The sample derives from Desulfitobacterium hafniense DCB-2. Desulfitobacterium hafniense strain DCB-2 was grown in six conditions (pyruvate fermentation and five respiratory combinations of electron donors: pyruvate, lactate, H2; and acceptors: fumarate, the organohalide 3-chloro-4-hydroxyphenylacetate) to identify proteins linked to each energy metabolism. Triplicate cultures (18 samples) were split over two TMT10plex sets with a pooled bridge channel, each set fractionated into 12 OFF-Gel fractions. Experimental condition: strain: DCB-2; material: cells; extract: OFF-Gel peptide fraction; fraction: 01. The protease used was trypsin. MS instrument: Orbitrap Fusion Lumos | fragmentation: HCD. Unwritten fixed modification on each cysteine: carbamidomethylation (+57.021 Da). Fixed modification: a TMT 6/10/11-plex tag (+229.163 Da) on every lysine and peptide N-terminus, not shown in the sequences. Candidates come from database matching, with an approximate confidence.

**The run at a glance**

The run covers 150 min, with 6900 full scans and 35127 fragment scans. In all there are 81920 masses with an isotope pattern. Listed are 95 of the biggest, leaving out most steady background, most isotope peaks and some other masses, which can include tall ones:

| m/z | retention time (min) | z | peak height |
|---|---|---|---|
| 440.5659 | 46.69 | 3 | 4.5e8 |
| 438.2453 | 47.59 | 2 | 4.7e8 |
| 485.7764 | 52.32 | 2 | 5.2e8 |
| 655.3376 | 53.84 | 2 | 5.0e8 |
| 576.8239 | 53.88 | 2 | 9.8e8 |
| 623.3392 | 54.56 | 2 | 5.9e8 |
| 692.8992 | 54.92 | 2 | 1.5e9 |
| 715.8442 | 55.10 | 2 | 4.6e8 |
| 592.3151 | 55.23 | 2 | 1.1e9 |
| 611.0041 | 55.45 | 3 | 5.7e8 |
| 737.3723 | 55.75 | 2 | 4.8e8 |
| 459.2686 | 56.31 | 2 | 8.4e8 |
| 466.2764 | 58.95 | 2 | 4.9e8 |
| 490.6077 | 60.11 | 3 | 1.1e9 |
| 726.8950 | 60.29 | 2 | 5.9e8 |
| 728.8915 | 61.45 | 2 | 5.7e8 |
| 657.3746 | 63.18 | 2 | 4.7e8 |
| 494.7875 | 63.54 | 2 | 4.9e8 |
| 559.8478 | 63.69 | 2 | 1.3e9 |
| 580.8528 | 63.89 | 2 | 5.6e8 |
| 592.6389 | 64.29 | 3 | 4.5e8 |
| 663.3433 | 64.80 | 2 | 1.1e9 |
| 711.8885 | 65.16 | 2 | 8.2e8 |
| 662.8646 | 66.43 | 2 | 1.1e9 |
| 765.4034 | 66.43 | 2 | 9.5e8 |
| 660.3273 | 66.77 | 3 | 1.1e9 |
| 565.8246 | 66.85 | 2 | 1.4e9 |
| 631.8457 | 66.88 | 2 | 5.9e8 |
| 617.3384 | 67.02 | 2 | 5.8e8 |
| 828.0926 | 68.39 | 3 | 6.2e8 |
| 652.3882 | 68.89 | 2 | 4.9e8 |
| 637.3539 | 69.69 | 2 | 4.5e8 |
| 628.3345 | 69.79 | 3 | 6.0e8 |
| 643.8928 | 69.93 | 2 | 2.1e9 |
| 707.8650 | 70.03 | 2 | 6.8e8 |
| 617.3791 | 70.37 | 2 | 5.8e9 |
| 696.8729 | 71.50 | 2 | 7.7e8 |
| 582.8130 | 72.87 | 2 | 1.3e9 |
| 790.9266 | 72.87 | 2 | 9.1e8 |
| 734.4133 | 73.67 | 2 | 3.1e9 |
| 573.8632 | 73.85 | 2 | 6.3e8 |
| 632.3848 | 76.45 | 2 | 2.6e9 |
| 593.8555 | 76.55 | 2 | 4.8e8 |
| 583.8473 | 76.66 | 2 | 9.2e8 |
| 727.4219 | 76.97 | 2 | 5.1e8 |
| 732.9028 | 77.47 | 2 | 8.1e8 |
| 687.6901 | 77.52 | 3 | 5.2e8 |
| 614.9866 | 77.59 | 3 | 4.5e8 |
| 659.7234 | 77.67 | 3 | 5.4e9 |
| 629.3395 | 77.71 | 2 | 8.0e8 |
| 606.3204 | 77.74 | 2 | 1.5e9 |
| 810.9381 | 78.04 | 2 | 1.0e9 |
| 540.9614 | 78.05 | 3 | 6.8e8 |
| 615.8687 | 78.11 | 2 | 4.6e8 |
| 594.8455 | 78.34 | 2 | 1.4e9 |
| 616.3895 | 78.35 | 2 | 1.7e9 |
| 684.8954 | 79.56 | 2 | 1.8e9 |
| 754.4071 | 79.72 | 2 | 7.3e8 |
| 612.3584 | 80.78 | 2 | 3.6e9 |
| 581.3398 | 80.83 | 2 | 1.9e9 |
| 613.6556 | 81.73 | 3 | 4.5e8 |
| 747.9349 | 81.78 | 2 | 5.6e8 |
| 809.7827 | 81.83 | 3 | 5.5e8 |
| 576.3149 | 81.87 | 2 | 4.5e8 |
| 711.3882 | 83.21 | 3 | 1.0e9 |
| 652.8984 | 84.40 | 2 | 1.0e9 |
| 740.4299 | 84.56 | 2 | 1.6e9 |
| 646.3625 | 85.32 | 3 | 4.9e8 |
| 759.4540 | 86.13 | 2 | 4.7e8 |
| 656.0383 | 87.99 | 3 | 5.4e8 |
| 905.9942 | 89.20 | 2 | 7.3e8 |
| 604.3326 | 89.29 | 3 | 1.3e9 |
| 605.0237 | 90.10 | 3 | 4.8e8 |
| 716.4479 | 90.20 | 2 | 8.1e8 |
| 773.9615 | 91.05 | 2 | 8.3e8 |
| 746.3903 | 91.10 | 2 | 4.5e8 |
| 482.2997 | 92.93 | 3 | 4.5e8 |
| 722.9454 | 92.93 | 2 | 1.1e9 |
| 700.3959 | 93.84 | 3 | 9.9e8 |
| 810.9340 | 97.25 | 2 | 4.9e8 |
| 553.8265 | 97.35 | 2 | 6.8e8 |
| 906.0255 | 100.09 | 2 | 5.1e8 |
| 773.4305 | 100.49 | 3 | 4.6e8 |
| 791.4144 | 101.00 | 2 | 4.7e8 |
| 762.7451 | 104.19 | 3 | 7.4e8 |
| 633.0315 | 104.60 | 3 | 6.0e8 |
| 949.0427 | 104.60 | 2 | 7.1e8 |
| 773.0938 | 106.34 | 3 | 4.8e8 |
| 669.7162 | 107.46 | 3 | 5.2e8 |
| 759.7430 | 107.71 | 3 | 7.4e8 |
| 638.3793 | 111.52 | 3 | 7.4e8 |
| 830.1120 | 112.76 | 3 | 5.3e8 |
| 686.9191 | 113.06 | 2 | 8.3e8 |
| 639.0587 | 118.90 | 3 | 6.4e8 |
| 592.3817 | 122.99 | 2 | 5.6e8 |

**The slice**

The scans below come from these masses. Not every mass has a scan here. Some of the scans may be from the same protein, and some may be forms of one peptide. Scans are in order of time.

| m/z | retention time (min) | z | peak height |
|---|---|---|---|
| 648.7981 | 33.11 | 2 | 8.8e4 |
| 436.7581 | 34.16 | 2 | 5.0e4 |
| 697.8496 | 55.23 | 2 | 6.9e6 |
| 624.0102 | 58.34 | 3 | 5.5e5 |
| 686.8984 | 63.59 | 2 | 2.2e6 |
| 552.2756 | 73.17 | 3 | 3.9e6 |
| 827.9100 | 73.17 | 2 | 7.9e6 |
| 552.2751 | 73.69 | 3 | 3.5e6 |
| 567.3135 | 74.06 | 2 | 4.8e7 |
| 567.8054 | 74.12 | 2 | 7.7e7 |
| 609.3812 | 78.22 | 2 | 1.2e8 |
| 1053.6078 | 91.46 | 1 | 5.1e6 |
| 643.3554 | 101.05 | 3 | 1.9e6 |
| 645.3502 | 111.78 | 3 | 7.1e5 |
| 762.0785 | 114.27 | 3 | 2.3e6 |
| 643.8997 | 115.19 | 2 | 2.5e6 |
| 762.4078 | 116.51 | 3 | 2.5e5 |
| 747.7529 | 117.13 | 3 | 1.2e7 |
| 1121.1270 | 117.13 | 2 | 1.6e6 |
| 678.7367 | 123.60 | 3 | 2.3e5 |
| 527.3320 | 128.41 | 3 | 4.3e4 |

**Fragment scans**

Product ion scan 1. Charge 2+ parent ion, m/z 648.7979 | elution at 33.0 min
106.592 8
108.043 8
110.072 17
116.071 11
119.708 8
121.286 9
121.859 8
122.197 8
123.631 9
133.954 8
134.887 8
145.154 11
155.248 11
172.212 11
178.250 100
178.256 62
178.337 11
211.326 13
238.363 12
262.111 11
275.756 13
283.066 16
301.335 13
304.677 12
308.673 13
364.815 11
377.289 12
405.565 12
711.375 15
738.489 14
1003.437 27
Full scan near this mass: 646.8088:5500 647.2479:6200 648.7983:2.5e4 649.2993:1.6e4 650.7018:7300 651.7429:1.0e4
Annotation: nothing assigned
Sequence: unidentified

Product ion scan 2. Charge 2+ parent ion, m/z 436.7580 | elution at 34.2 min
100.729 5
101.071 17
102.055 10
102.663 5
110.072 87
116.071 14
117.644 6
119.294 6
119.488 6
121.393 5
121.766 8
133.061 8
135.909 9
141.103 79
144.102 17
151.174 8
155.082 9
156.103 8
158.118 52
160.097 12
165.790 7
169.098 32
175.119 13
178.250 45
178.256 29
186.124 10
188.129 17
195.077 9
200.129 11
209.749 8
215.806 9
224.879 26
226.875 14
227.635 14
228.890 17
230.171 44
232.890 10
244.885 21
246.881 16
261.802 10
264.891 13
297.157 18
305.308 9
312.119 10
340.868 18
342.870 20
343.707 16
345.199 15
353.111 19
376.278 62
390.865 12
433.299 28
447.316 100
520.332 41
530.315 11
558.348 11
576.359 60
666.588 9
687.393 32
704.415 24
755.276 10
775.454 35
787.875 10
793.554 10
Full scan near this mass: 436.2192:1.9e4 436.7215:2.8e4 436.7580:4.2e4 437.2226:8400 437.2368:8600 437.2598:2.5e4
Annotation: nothing assigned
Sequence: no peptide assigned

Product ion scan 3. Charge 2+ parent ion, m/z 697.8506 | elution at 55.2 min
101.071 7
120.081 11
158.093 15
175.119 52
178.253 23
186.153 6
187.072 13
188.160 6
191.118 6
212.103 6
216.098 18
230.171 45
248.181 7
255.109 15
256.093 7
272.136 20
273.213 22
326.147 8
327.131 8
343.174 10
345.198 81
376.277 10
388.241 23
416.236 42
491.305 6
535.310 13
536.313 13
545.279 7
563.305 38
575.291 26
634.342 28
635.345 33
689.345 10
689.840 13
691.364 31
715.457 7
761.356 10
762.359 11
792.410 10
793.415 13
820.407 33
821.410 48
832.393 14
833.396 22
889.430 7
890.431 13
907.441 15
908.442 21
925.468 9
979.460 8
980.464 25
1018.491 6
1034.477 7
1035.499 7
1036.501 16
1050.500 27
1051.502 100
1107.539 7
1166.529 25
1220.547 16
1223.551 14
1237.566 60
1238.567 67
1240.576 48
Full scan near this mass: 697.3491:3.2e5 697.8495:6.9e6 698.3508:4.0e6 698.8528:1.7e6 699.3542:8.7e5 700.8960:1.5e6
Annotation:
101.071: immonium Q
120.081: immonium F
158.093: y1-NH3
175.119: y1
230.171: whole tag
272.136: y2-NH3
343.174: y3-NH3
345.198: b1
388.241: a2
416.236: b2
535.310: a3
563.305: b3
575.291: y5
634.342: b4
691.364: b5
761.356: y7
792.410: a6
820.407: b6
832.393: y8
889.430: b7-H2O
907.441: b7
979.460: y9
1035.499: b8
1050.500: y10
Sequence: DAFAGESQANR (high, 99%)
From: Rubrerythrin (Dhaf_2295, B8FT92)

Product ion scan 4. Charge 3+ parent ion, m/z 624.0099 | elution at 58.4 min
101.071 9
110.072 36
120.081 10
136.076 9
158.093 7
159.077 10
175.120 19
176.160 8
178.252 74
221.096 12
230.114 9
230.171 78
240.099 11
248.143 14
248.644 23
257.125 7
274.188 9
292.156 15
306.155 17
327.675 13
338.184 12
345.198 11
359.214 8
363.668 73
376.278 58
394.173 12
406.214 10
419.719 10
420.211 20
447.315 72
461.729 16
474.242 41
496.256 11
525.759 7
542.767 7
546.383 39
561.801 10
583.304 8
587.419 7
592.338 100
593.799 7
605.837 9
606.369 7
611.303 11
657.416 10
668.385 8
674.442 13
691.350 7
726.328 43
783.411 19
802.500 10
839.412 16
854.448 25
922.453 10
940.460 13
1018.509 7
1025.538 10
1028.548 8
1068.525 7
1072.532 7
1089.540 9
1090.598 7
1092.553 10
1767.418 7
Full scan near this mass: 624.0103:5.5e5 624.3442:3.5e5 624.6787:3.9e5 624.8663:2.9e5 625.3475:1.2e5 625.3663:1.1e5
Annotation:
101.071: immonium Q
110.072: immonium H
230.114: int. TQ
230.171: whole tag
257.125: int. QQ
306.155: b3++
359.214: b1
363.668: b4++
376.278: y1
420.211: b5++
447.315: y2
461.729: b6-H2O++
474.242: b2
525.759: b7-H2O++
546.383: y3
583.304: a3
611.303: b3
657.416: y4-NH3
674.442: y4
726.328: b4
802.500: y5
839.412: b5
922.453: b6-H2O
940.460: b6
1068.525: b7
Sequence: EDHDLTQQQVAK (high, 99%)
From: Transcriptional regulator, XRE family (Dhaf_0513, B8FUT4)

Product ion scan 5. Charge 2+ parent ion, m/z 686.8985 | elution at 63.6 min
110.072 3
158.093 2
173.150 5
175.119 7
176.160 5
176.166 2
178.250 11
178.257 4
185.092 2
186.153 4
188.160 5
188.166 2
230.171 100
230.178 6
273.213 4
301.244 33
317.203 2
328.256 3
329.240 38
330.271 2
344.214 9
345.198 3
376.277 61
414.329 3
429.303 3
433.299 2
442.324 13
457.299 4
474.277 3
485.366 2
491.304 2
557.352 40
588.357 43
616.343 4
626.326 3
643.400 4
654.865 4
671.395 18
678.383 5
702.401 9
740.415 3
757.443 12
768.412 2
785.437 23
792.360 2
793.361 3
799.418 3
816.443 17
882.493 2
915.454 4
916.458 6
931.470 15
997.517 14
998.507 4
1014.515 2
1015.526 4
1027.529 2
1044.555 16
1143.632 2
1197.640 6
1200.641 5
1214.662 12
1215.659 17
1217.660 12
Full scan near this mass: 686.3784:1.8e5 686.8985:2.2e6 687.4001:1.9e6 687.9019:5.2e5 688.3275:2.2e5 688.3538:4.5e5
Annotation:
230.171: whole tag
301.244: a1
329.240: b1
376.277: y1
414.329: a2
442.324: b2
474.277: y2-NH3
491.304: y2
557.352: b3
588.357: y3
643.400: a4
671.395: b4
678.383: parent-NH3++
702.401: y4
757.443: a5
768.412: b5-NH3
785.437: b5
799.418: y5-NH3
816.443: y5
882.493: b6
931.470: y6
997.517: b7
1027.529: y7-NH3
1044.555: y7
Sequence: VIDNNPDK (high, 99%)
From: MucB/RseB N-terminal domain-containing protein (Dhaf_1090, B8FZS6)

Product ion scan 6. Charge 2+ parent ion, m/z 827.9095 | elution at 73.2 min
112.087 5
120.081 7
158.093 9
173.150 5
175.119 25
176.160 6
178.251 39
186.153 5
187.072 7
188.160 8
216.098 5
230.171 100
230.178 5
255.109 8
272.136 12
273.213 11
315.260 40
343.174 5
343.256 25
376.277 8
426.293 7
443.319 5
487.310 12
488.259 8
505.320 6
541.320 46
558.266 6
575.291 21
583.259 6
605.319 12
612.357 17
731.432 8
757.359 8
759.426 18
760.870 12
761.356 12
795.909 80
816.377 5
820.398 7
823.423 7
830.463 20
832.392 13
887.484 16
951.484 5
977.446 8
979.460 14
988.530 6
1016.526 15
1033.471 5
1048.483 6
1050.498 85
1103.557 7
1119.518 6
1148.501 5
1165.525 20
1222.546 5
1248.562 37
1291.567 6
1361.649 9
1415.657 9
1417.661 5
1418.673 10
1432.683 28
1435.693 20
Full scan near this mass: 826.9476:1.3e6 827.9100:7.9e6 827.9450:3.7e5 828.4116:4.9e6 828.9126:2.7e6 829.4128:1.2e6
Compared with scan 3, the neutral mass is about 260.12 Da heavier. Recurring here: scan 3's y1, y5, y7, y8, y9 and y10. Moved by the same mass: that scan's b1 to 605.319 (b3 here), b3 to 823.423 (b5 here), b5 to 951.484 (b7 here).
Annotation:
112.087: immonium R-NH3
120.081: immonium F
158.093: y1-NH3
175.119: y1
230.171: whole tag
272.136: y2-NH3
315.260: a1
343.174: y3-NH3
343.256: b1
426.293: b2-CH4SO
488.259: y4
541.320: b3-CH4SO
558.266: y5-NH3
575.291: y5
605.319: b3
612.357: b4-CH4SO
759.426: b5-CH4SO
761.356: y7
795.909: parent-CH4SO++
823.423: b5
830.463: b6-CH4SO
832.392: y8
887.484: b7-CH4SO
951.484: b7
979.460: y9
1016.526: b8-CH4SO
1033.471: y10-NH3
1050.498: y10
1103.557: b9-CH4SO
1148.501: y11-NH3
1165.525: y11
1248.562: y12-CH4SO
Sequence: LM[Oxidation]DAFAGESQANR (high, 99%)
From: Rubrerythrin (Dhaf_2295, B8FT92)

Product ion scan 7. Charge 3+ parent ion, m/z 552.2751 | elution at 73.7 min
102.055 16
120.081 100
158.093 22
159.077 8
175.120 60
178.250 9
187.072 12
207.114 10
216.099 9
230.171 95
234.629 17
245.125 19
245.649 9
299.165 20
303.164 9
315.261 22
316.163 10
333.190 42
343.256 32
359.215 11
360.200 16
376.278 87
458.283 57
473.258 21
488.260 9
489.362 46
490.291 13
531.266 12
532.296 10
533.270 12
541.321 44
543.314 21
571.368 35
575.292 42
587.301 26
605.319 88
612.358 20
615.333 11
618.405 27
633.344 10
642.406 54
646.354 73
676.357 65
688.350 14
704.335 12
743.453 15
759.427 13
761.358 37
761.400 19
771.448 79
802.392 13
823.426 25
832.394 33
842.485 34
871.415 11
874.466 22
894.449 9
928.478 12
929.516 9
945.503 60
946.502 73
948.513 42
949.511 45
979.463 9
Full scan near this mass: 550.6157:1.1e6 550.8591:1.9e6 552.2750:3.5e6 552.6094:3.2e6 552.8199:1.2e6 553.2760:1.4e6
The same neutral mass as scan 6, at another charge and at about the same time. Shared peaks include scan 6's b3, b5, y1, y4, y5, y7, y8 and y9.
Annotation:
102.055: immonium E
120.081: immonium F
158.093: y1-NH3
175.120: y1
230.171: whole tag
315.261: a1
343.256: b1
360.200: y3
488.260: y4
490.291: b2
541.321: b3-CH4SO
575.292: y5
605.319: b3
612.358: b4-CH4SO
676.357: b4
704.335: y6
759.427: b5-CH4SO
761.358: y7
823.426: b5
832.394: y8
979.463: y9
Sequence: LM[Oxidation]DAFAGESQANR (high, 99%)
From: Rubrerythrin (Dhaf_2295, B8FT92)

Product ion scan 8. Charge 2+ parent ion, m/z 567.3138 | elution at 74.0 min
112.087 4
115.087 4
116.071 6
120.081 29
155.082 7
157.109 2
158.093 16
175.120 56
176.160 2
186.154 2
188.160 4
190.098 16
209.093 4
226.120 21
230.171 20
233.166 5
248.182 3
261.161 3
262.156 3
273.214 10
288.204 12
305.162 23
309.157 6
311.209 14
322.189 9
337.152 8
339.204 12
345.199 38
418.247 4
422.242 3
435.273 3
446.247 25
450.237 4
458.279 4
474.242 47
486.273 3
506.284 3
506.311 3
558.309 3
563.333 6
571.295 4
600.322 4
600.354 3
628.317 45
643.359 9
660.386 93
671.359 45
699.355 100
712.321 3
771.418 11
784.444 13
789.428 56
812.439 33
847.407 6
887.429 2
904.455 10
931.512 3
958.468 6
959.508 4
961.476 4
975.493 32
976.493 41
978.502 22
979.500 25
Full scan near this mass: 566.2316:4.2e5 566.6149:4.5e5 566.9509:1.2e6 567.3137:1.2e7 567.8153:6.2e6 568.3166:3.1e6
Annotation:
112.087: immonium R-NH3
120.081: immonium F
155.082: int. PG
157.109: y1-H2O
158.093: y1-NH3
175.120: y1
226.120: int. PGA
230.171: whole tag
233.166: int. IF-CO
261.161: int. IF
305.162: y2-NH3
322.189: y2
339.204: int. PGAI
345.199: b1
418.247: y3-NH3
435.273: y3
446.247: a2
474.242: b2
486.273: int. PGAIF
506.311: y4
558.309: parent-H2O++
563.333: y5
571.295: b3
600.322: a4
628.317: b4
643.359: y6-NH3
660.386: y6
671.359: a5
699.355: b5
771.418: y7-H2O
784.444: a6
789.428: y7
812.439: b6
931.512: a7
959.508: b7
Sequence: DEPGAIFR (high, 99%)
From: Hydrogenase maturation protease (Dhaf_2740, B8FWF4)

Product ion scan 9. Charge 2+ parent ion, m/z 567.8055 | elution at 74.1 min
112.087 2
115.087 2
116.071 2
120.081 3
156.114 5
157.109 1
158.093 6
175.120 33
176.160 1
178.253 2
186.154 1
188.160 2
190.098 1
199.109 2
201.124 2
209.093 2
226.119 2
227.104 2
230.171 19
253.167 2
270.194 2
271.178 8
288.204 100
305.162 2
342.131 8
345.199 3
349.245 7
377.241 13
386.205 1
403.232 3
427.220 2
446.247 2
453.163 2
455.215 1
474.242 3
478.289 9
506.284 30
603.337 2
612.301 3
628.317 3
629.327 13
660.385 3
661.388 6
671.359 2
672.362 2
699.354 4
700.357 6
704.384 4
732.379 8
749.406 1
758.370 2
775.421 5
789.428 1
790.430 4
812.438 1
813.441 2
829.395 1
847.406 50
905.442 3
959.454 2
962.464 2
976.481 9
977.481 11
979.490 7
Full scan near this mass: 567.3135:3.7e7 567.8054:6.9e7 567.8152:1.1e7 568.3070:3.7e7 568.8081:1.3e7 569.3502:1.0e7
Annotation:
112.087: immonium R-NH3
120.081: immonium F
157.109: y1-H2O
158.093: y1-NH3
175.120: y1
199.109: int. EP-CO
209.093: int. EP-H2O
227.104: int. EP
230.171: whole tag
270.194: y2-H2O
271.178: y2-NH3
288.204: y2
342.131: int. PED
349.245: a1
377.241: b1
386.205: y3-NH3
403.232: y3
455.215: int. PEDI
478.289: a2
506.284: b2
603.337: b3
612.301: y5-NH3
629.327: y5
704.384: a4
732.379: b4
758.370: y6
829.395: b5-H2O
847.406: b5
Sequence: FEPEDIR (high, 99%)
From: Hydrogenase maturation protease (Dhaf_2740, B8FWF4)
Likely also present: DEPGAIFR, 2+, precursor 567.31. Ions: b2 474.242, b4 628.317, y6 660.385, b5 699.354, y7 789.428, b6 812.438

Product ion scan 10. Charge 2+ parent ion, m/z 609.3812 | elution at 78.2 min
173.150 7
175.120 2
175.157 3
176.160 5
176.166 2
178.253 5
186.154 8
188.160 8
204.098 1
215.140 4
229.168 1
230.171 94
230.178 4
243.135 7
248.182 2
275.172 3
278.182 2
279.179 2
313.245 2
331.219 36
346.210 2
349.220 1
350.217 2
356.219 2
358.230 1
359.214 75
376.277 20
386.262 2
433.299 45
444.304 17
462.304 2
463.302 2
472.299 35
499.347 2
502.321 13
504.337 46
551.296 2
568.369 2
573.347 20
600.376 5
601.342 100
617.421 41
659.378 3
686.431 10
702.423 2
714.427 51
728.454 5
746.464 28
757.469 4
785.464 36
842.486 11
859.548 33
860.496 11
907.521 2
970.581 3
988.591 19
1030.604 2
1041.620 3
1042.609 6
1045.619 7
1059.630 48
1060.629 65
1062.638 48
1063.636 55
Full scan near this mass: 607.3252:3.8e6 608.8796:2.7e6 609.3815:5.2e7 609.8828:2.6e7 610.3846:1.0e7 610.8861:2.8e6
Annotation:
215.140: int. LE-CO
230.171: whole tag
243.135: int. LE
331.219: a1
356.219: int. LEL
359.214: b1
376.277: y1
433.299: y2
444.304: a2
472.299: b2
504.337: y3
573.347: a3
600.376: parent-H2O++
601.342: b3
617.421: y4
686.431: a4
714.427: b4
728.454: y5-H2O
746.464: y5
757.469: a5
785.464: b5
842.486: b6
859.548: y6
Sequence: ELELAGK (high, 99%)
From: Rubrerythrin (Dhaf_2295, B8FT92)

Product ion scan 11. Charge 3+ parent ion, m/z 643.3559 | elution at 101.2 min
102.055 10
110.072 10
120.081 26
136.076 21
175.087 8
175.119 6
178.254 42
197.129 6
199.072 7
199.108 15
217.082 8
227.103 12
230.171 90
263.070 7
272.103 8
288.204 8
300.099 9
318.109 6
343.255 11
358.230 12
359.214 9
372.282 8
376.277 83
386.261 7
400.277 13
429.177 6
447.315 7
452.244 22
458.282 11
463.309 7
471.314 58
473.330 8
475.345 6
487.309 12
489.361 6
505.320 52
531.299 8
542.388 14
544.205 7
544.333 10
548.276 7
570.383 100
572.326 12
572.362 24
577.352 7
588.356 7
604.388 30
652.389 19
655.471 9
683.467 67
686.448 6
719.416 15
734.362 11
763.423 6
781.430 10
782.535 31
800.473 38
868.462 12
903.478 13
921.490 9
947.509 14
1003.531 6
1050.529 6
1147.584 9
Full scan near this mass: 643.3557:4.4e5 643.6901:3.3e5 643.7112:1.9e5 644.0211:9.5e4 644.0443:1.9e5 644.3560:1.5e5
Annotation:
102.055: immonium E
120.081: immonium F
230.171: whole tag
358.230: b1
376.277: y1
471.314: b2
487.309: y2-H2O
505.320: y2
572.362: b3
652.389: y3
763.423: y4-H2O
781.430: y4
800.473: b5
868.462: y5
947.509: b6
Sequence: QLTLDM[Oxidation]ISEFEK (high, 99%)
From: Extracellular solute-binding protein family 1 (Dhaf_2627, B8FVE4)

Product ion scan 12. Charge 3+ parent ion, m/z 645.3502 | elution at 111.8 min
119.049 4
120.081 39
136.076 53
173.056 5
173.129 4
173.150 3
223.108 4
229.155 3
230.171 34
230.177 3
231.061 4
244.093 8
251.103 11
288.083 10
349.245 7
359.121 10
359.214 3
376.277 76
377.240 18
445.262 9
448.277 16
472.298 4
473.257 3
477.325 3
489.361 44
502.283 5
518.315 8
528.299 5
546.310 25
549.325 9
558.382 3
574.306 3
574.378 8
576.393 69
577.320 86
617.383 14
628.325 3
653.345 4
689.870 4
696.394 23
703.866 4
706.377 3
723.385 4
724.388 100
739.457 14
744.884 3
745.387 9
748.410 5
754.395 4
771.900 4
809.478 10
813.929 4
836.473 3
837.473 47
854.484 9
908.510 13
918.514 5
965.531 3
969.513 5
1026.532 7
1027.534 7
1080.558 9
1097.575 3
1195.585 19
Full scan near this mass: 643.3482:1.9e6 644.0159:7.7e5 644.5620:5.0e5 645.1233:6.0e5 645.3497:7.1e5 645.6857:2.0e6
Annotation:
120.081: immonium F
136.076: immonium Y
173.056: int. GD
223.108: int. YS-CO
230.171: whole tag
231.061: int. DD
244.093: int. AGD
251.103: int. YS
288.083: int. GDD
349.245: a1
359.121: int. AGDD
376.277: y1
377.240: b1
448.277: b2
489.361: y2
549.325: a3
558.382: y3-H2O
576.393: y3
577.320: b3
696.394: a4
706.377: b4-H2O
724.388: b4
739.457: y4
809.478: a5
836.473: y5-H2O
837.473: b5
854.484: y5
908.510: b6
965.531: b7
969.513: y6
1026.532: y7
1027.534: y7 iso1
1080.558: b8
1097.575: y8
1195.585: b9
Sequence: FAEFLAGDDYSLK (high, 99%)
From: Extracellular solute-binding protein family 1 (Dhaf_2627, B8FVE4)

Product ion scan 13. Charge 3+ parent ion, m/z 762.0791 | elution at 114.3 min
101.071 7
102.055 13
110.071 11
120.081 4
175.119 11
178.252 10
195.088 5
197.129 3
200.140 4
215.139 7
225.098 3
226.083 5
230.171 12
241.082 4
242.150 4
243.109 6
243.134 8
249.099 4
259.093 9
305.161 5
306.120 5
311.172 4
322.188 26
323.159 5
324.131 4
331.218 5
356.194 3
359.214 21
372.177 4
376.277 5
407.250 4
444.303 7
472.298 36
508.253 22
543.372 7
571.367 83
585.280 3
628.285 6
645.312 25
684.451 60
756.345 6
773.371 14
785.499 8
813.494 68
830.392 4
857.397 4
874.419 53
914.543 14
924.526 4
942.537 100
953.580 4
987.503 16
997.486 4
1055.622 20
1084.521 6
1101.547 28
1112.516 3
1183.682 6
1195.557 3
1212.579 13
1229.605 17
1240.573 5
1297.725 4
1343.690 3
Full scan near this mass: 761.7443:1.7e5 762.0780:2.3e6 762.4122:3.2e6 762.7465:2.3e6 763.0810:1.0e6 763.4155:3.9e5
Annotation:
101.071: immonium Q
102.055: immonium E
110.071: immonium H
120.081: immonium F
175.119: y1
195.088: int. HG
197.129: int. IT-H2O
215.139: int. IT
230.171: whole tag
241.082: int. EE-H2O
242.150: int. IQ
243.109: int. QN
243.134: int. LE
259.093: int. EE
305.161: y2-NH3
306.120: int. HGE-H2O
322.188: y2
323.159: y5++
324.131: int. HGE
331.218: a1
356.194: int. IQN
359.214: b1
372.177: int. LEE
444.303: a2
472.298: b2
508.253: y4
543.372: a3
571.367: b3
628.285: y5-NH3
645.312: y5
684.451: b4
756.345: y6-NH3
773.371: y6
785.499: a5
813.494: b5
857.397: y7-NH3
874.419: y7
914.543: a6
924.526: b6-H2O
942.537: b6
987.503: y8
1055.622: b7
1084.521: y9-NH3
1101.547: y9
1183.682: b8
1212.579: y10-NH3
1229.605: y10
1297.725: b9
Sequence: ELVLEEIQNITQHGEFR (high, 99%)
From: Hydrogenase maturation protease (Dhaf_2740, B8FWF4)

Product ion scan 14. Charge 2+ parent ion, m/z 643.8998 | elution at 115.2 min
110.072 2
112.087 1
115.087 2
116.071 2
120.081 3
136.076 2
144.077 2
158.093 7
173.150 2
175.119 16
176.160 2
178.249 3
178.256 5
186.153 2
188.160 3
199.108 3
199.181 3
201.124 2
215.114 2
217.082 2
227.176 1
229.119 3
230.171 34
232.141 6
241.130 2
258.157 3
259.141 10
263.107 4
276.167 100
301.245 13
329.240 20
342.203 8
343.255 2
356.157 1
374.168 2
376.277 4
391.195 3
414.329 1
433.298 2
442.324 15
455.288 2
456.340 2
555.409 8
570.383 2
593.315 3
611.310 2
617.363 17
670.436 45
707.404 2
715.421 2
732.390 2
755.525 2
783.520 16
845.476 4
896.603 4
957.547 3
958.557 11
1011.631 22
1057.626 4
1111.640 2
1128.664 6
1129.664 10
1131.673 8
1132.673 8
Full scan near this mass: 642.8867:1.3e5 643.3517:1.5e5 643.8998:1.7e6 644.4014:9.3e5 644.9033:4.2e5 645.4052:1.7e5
Annotation:
112.087: immonium R-NH3
158.093: y1-NH3
175.119: y1
199.181: int. LL-CO
201.124: int. LD-CO
217.082: int. DT
227.176: int. LL
229.119: int. LD
230.171: whole tag
258.157: y2-H2O
259.141: y2-NH3
276.167: y2
301.245: a1
329.240: b1
342.203: int. LLD
374.168: y3-NH3
391.195: y3
414.329: a2
442.324: b2
455.288: int. LLDL
555.409: b3
617.363: y5
670.436: b4
732.390: y6
755.525: a5
783.520: b5
845.476: y7
896.603: b6
958.557: y8
1011.631: b7
Sequence: VLLDLIDTR (high, 99%)
From: Metal dependent phosphohydrolase (Dhaf_4439, B8FVP2)

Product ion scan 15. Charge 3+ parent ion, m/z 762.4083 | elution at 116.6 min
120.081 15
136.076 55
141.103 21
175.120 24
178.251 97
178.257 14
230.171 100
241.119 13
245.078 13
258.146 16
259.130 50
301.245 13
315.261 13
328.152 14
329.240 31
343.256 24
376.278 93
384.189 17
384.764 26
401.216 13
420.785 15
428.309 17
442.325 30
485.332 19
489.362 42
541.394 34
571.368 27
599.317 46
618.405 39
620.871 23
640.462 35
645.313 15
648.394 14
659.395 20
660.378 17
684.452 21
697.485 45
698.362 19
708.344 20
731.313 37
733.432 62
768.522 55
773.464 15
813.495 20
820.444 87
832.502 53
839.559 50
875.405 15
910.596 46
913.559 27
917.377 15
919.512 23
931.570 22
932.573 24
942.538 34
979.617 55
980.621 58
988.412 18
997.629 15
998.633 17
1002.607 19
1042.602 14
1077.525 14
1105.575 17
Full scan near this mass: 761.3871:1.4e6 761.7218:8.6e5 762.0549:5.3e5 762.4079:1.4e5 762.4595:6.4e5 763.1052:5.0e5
Relative to scan 13, this peptide measures about 0.99 Da heavier. The peaks in common include that scan's b3, b4, b5, b6, y1 and y5. Moved by the same mass: that scan's y7 to 875.405.
Annotation:
120.081: immonium F
175.120: y1
230.171: whole tag
571.368: b3
645.313: y5
684.452: b4
813.495: b5
875.405: y7
942.538: b6
Sequence: ELVLEEIQNITQ[Deamidated]HGEFR (low, 55%); or another sequence or form (low, 45%)
From: Hydrogenase maturation protease (Dhaf_2740, B8FWF4), if the peptide is right

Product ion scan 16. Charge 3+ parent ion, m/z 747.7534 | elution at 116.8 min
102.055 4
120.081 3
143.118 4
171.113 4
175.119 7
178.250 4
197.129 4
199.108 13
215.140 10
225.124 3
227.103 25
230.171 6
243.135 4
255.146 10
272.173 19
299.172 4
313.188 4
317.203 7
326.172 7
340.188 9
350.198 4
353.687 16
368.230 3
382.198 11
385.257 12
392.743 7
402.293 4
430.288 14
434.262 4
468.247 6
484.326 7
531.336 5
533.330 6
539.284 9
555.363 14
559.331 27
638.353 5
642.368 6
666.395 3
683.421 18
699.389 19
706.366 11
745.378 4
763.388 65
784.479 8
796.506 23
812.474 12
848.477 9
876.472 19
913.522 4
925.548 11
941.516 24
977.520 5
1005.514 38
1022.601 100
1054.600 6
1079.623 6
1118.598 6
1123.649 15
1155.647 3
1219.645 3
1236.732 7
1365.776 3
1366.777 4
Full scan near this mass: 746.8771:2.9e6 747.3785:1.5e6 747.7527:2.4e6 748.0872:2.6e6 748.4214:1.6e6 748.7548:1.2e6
Annotation:
102.055: immonium E
143.118: int. GL-CO
171.113: int. GL
175.119: y1
197.129: int. LT-H2O
199.108: int. TP
215.140: int. LT
225.124: int. LE-H2O
227.103: int. PE
230.171: whole tag
243.135: int. LE
255.146: y2-NH3
272.173: y2
299.172: int. QAV
313.188: int. IQA
317.203: b1
340.188: int. PEI
368.230: y3-NH3
385.257: y3
402.293: a2
430.288: b2
468.247: int. PEIQ
484.326: y4
531.336: a3
539.284: int. PEIQA
555.363: y5
559.331: b3
638.353: int. PEIQAV
642.368: b4-CH4SO
666.395: y6-NH3
683.421: y6
699.389: b5-CH4SO
706.366: b4
745.378: b5-H2O
763.388: b5
796.506: y7
812.474: b6-CH4SO
848.477: a6
876.472: b6
925.548: y8
941.516: b7-CH4SO
977.520: a7
1005.514: b7
1022.601: y9
1054.600: b8-CH4SO
1118.598: b8
1123.649: y10
1155.647: b9-CH4SO
1219.645: b9
1236.732: y11
1365.776: y12
1366.777: y12 iso1
Sequence: SLEM[Oxidation]GLELTPEIQAVLPR (high, 99%)
From: Hydrogenase maturation protease (Dhaf_2740, B8FWF4)

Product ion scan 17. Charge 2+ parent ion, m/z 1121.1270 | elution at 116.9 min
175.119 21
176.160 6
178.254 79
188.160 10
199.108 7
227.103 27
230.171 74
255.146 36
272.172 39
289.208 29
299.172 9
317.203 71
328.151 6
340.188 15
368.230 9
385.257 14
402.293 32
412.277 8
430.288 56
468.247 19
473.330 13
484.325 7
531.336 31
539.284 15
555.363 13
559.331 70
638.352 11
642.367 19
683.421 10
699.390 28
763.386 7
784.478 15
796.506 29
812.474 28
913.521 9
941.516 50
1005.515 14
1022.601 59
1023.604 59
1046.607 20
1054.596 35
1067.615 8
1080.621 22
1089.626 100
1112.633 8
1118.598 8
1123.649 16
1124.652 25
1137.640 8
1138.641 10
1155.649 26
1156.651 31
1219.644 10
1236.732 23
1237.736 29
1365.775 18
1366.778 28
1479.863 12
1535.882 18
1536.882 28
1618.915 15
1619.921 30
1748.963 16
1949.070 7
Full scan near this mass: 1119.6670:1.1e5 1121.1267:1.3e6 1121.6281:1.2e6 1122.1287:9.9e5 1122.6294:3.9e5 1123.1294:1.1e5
Same neutral mass as scan 16, in a different charge state and at about the same time. The peaks in common include that scan's y4, y5, y6, y7, y9, y10, y11 and y12.
Annotation:
175.119: y1
199.108: int. TP
227.103: int. PE
230.171: whole tag
255.146: y2-NH3
272.172: y2
289.208: a1
299.172: int. QAV
317.203: b1
328.151: int. TPE
340.188: int. PEI
368.230: y3-NH3
385.257: y3
402.293: a2
412.277: b2-H2O
430.288: b2
468.247: int. PEIQ
484.325: y4
531.336: a3
539.284: int. PEIQA
555.363: y5
559.331: b3
638.352: int. PEIQAV
642.367: b4-CH4SO
683.421: y6
699.390: b5-CH4SO
763.386: b5
796.506: y7
812.474: b6-CH4SO
941.516: b7-CH4SO
1005.515: b7
1022.601: y9
1023.604: y9 iso1
1054.596: b8-CH4SO
1118.598: b8
1123.649: y10
1155.649: b9-CH4SO
1156.651: b9-CH4SO iso1
1219.644: b9
1236.732: y11
1237.736: y11 iso1
1365.775: y12
1366.778: y12 iso1
1535.882: y14
1536.882: y14 iso1
1618.915: y15-CH4SO
1619.921: y15-CH4SO iso1
Sequence: SLEM[Oxidation]GLELTPEIQAVLPR (high, 99%)
From: Hydrogenase maturation protease (Dhaf_2740, B8FWF4)

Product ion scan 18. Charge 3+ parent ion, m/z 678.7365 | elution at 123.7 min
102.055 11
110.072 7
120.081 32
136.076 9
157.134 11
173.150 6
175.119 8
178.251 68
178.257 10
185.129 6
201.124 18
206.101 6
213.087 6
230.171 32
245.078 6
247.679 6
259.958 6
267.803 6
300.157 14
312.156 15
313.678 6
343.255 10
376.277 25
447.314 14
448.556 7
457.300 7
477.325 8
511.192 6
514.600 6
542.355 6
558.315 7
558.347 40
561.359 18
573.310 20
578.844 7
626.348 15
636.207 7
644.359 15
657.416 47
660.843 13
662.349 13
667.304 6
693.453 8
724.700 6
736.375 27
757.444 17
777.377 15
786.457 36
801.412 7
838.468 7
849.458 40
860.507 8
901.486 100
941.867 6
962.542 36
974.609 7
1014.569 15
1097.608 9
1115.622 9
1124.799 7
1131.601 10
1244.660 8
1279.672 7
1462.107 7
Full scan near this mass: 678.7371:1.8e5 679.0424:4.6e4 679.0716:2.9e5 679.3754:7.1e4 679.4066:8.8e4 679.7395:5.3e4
Annotation:
102.055: immonium E
136.076: immonium Y
230.171: whole tag
300.157: int. DAL
376.277: y1
447.314: y2
561.359: y3
573.310: b3
657.416: y4-NH3
736.375: b4
849.458: b5
860.507: y6
962.542: b6
Sequence: EVDYLIIVDALNAK (fairly high, 95%)
From: Hydrogenase maturation protease (Dhaf_2740, B8FWF4)

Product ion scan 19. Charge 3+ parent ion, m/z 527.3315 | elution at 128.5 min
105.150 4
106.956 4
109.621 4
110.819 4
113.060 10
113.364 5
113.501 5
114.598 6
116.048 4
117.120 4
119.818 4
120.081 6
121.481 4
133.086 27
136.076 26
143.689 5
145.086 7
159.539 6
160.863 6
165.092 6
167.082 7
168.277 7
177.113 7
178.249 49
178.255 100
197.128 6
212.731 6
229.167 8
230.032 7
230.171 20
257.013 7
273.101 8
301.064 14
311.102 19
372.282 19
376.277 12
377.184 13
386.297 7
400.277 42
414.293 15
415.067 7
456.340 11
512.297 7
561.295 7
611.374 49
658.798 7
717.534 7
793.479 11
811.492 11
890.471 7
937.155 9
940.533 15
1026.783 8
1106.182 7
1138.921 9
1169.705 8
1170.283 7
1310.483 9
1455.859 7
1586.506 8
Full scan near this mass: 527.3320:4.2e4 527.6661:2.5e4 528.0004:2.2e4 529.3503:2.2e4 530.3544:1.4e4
Annotation: nothing assigned
Sequence: no confident match

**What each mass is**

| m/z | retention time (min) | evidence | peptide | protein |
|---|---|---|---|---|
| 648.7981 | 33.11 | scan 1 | unknown | - |
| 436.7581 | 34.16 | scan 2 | unknown | - |
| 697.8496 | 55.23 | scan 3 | DAFAGESQANR | Rubrerythrin (B8FT92) |
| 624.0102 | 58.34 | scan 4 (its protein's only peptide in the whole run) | EDHDLTQQQVAK | Transcriptional regulator, XRE family (B8FUT4) (rests on one peptide) |
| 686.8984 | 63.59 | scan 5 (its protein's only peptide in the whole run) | VIDNNPDK | MucB/RseB N-terminal domain-containing protein (B8FZS6) (rests on one peptide) |
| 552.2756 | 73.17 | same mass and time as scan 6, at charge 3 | LM[Oxidation]DAFAGESQANR | Rubrerythrin (B8FT92) |
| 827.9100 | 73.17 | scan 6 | LM[Oxidation]DAFAGESQANR | Rubrerythrin (B8FT92) |
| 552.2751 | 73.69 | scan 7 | LM[Oxidation]DAFAGESQANR | Rubrerythrin (B8FT92) |
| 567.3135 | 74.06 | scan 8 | DEPGAIFR | Hydrogenase maturation protease (B8FWF4) |
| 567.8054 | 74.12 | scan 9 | FEPEDIR | Hydrogenase maturation protease (B8FWF4) |
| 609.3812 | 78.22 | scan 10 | ELELAGK | Rubrerythrin (B8FT92) |
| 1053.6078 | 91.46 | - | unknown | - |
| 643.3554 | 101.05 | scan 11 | QLTLDM[Oxidation]ISEFEK | Extracellular solute-binding protein family 1 (B8FVE4) |
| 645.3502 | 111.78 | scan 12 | FAEFLAGDDYSLK | Extracellular solute-binding protein family 1 (B8FVE4) |
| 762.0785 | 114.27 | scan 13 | ELVLEEIQNITQHGEFR | Hydrogenase maturation protease (B8FWF4) |
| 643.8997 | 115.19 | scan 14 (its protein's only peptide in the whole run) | VLLDLIDTR | Metal dependent phosphohydrolase (B8FVP2) (rests on one peptide) |
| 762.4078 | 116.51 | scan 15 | ELVLEEIQNITQ[Deamidated]HGEFR (uncertain) | Hydrogenase maturation protease (B8FWF4), if the peptide is right |
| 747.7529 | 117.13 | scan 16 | SLEM[Oxidation]GLELTPEIQAVLPR | Hydrogenase maturation protease (B8FWF4) |
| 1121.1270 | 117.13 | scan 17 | SLEM[Oxidation]GLELTPEIQAVLPR | Hydrogenase maturation protease (B8FWF4) |
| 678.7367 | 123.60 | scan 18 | EVDYLIIVDALNAK | Hydrogenase maturation protease (B8FWF4) |
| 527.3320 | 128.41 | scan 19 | unknown | - |

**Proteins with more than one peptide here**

- Scans 3, 6, 7 and 10: 3 peptides of Rubrerythrin (Dhaf_2295, B8FT92). These scans cover residues 10-22 and 57-63 of its 164 residues.
- Scans 8, 9, 13, 16, 17 and 18: 5 peptides of Hydrogenase maturation protease (Dhaf_2740, B8FWF4). These scans cover residues 56-84, 124-141 and 144-160 of its 164 residues. Scan 15 may belong here too.
- Scans 11 and 12: 2 peptides of Extracellular solute-binding protein family 1 (Dhaf_2627, B8FVE4). These scans cover residues 58-69 and 338-350 of its 434 residues.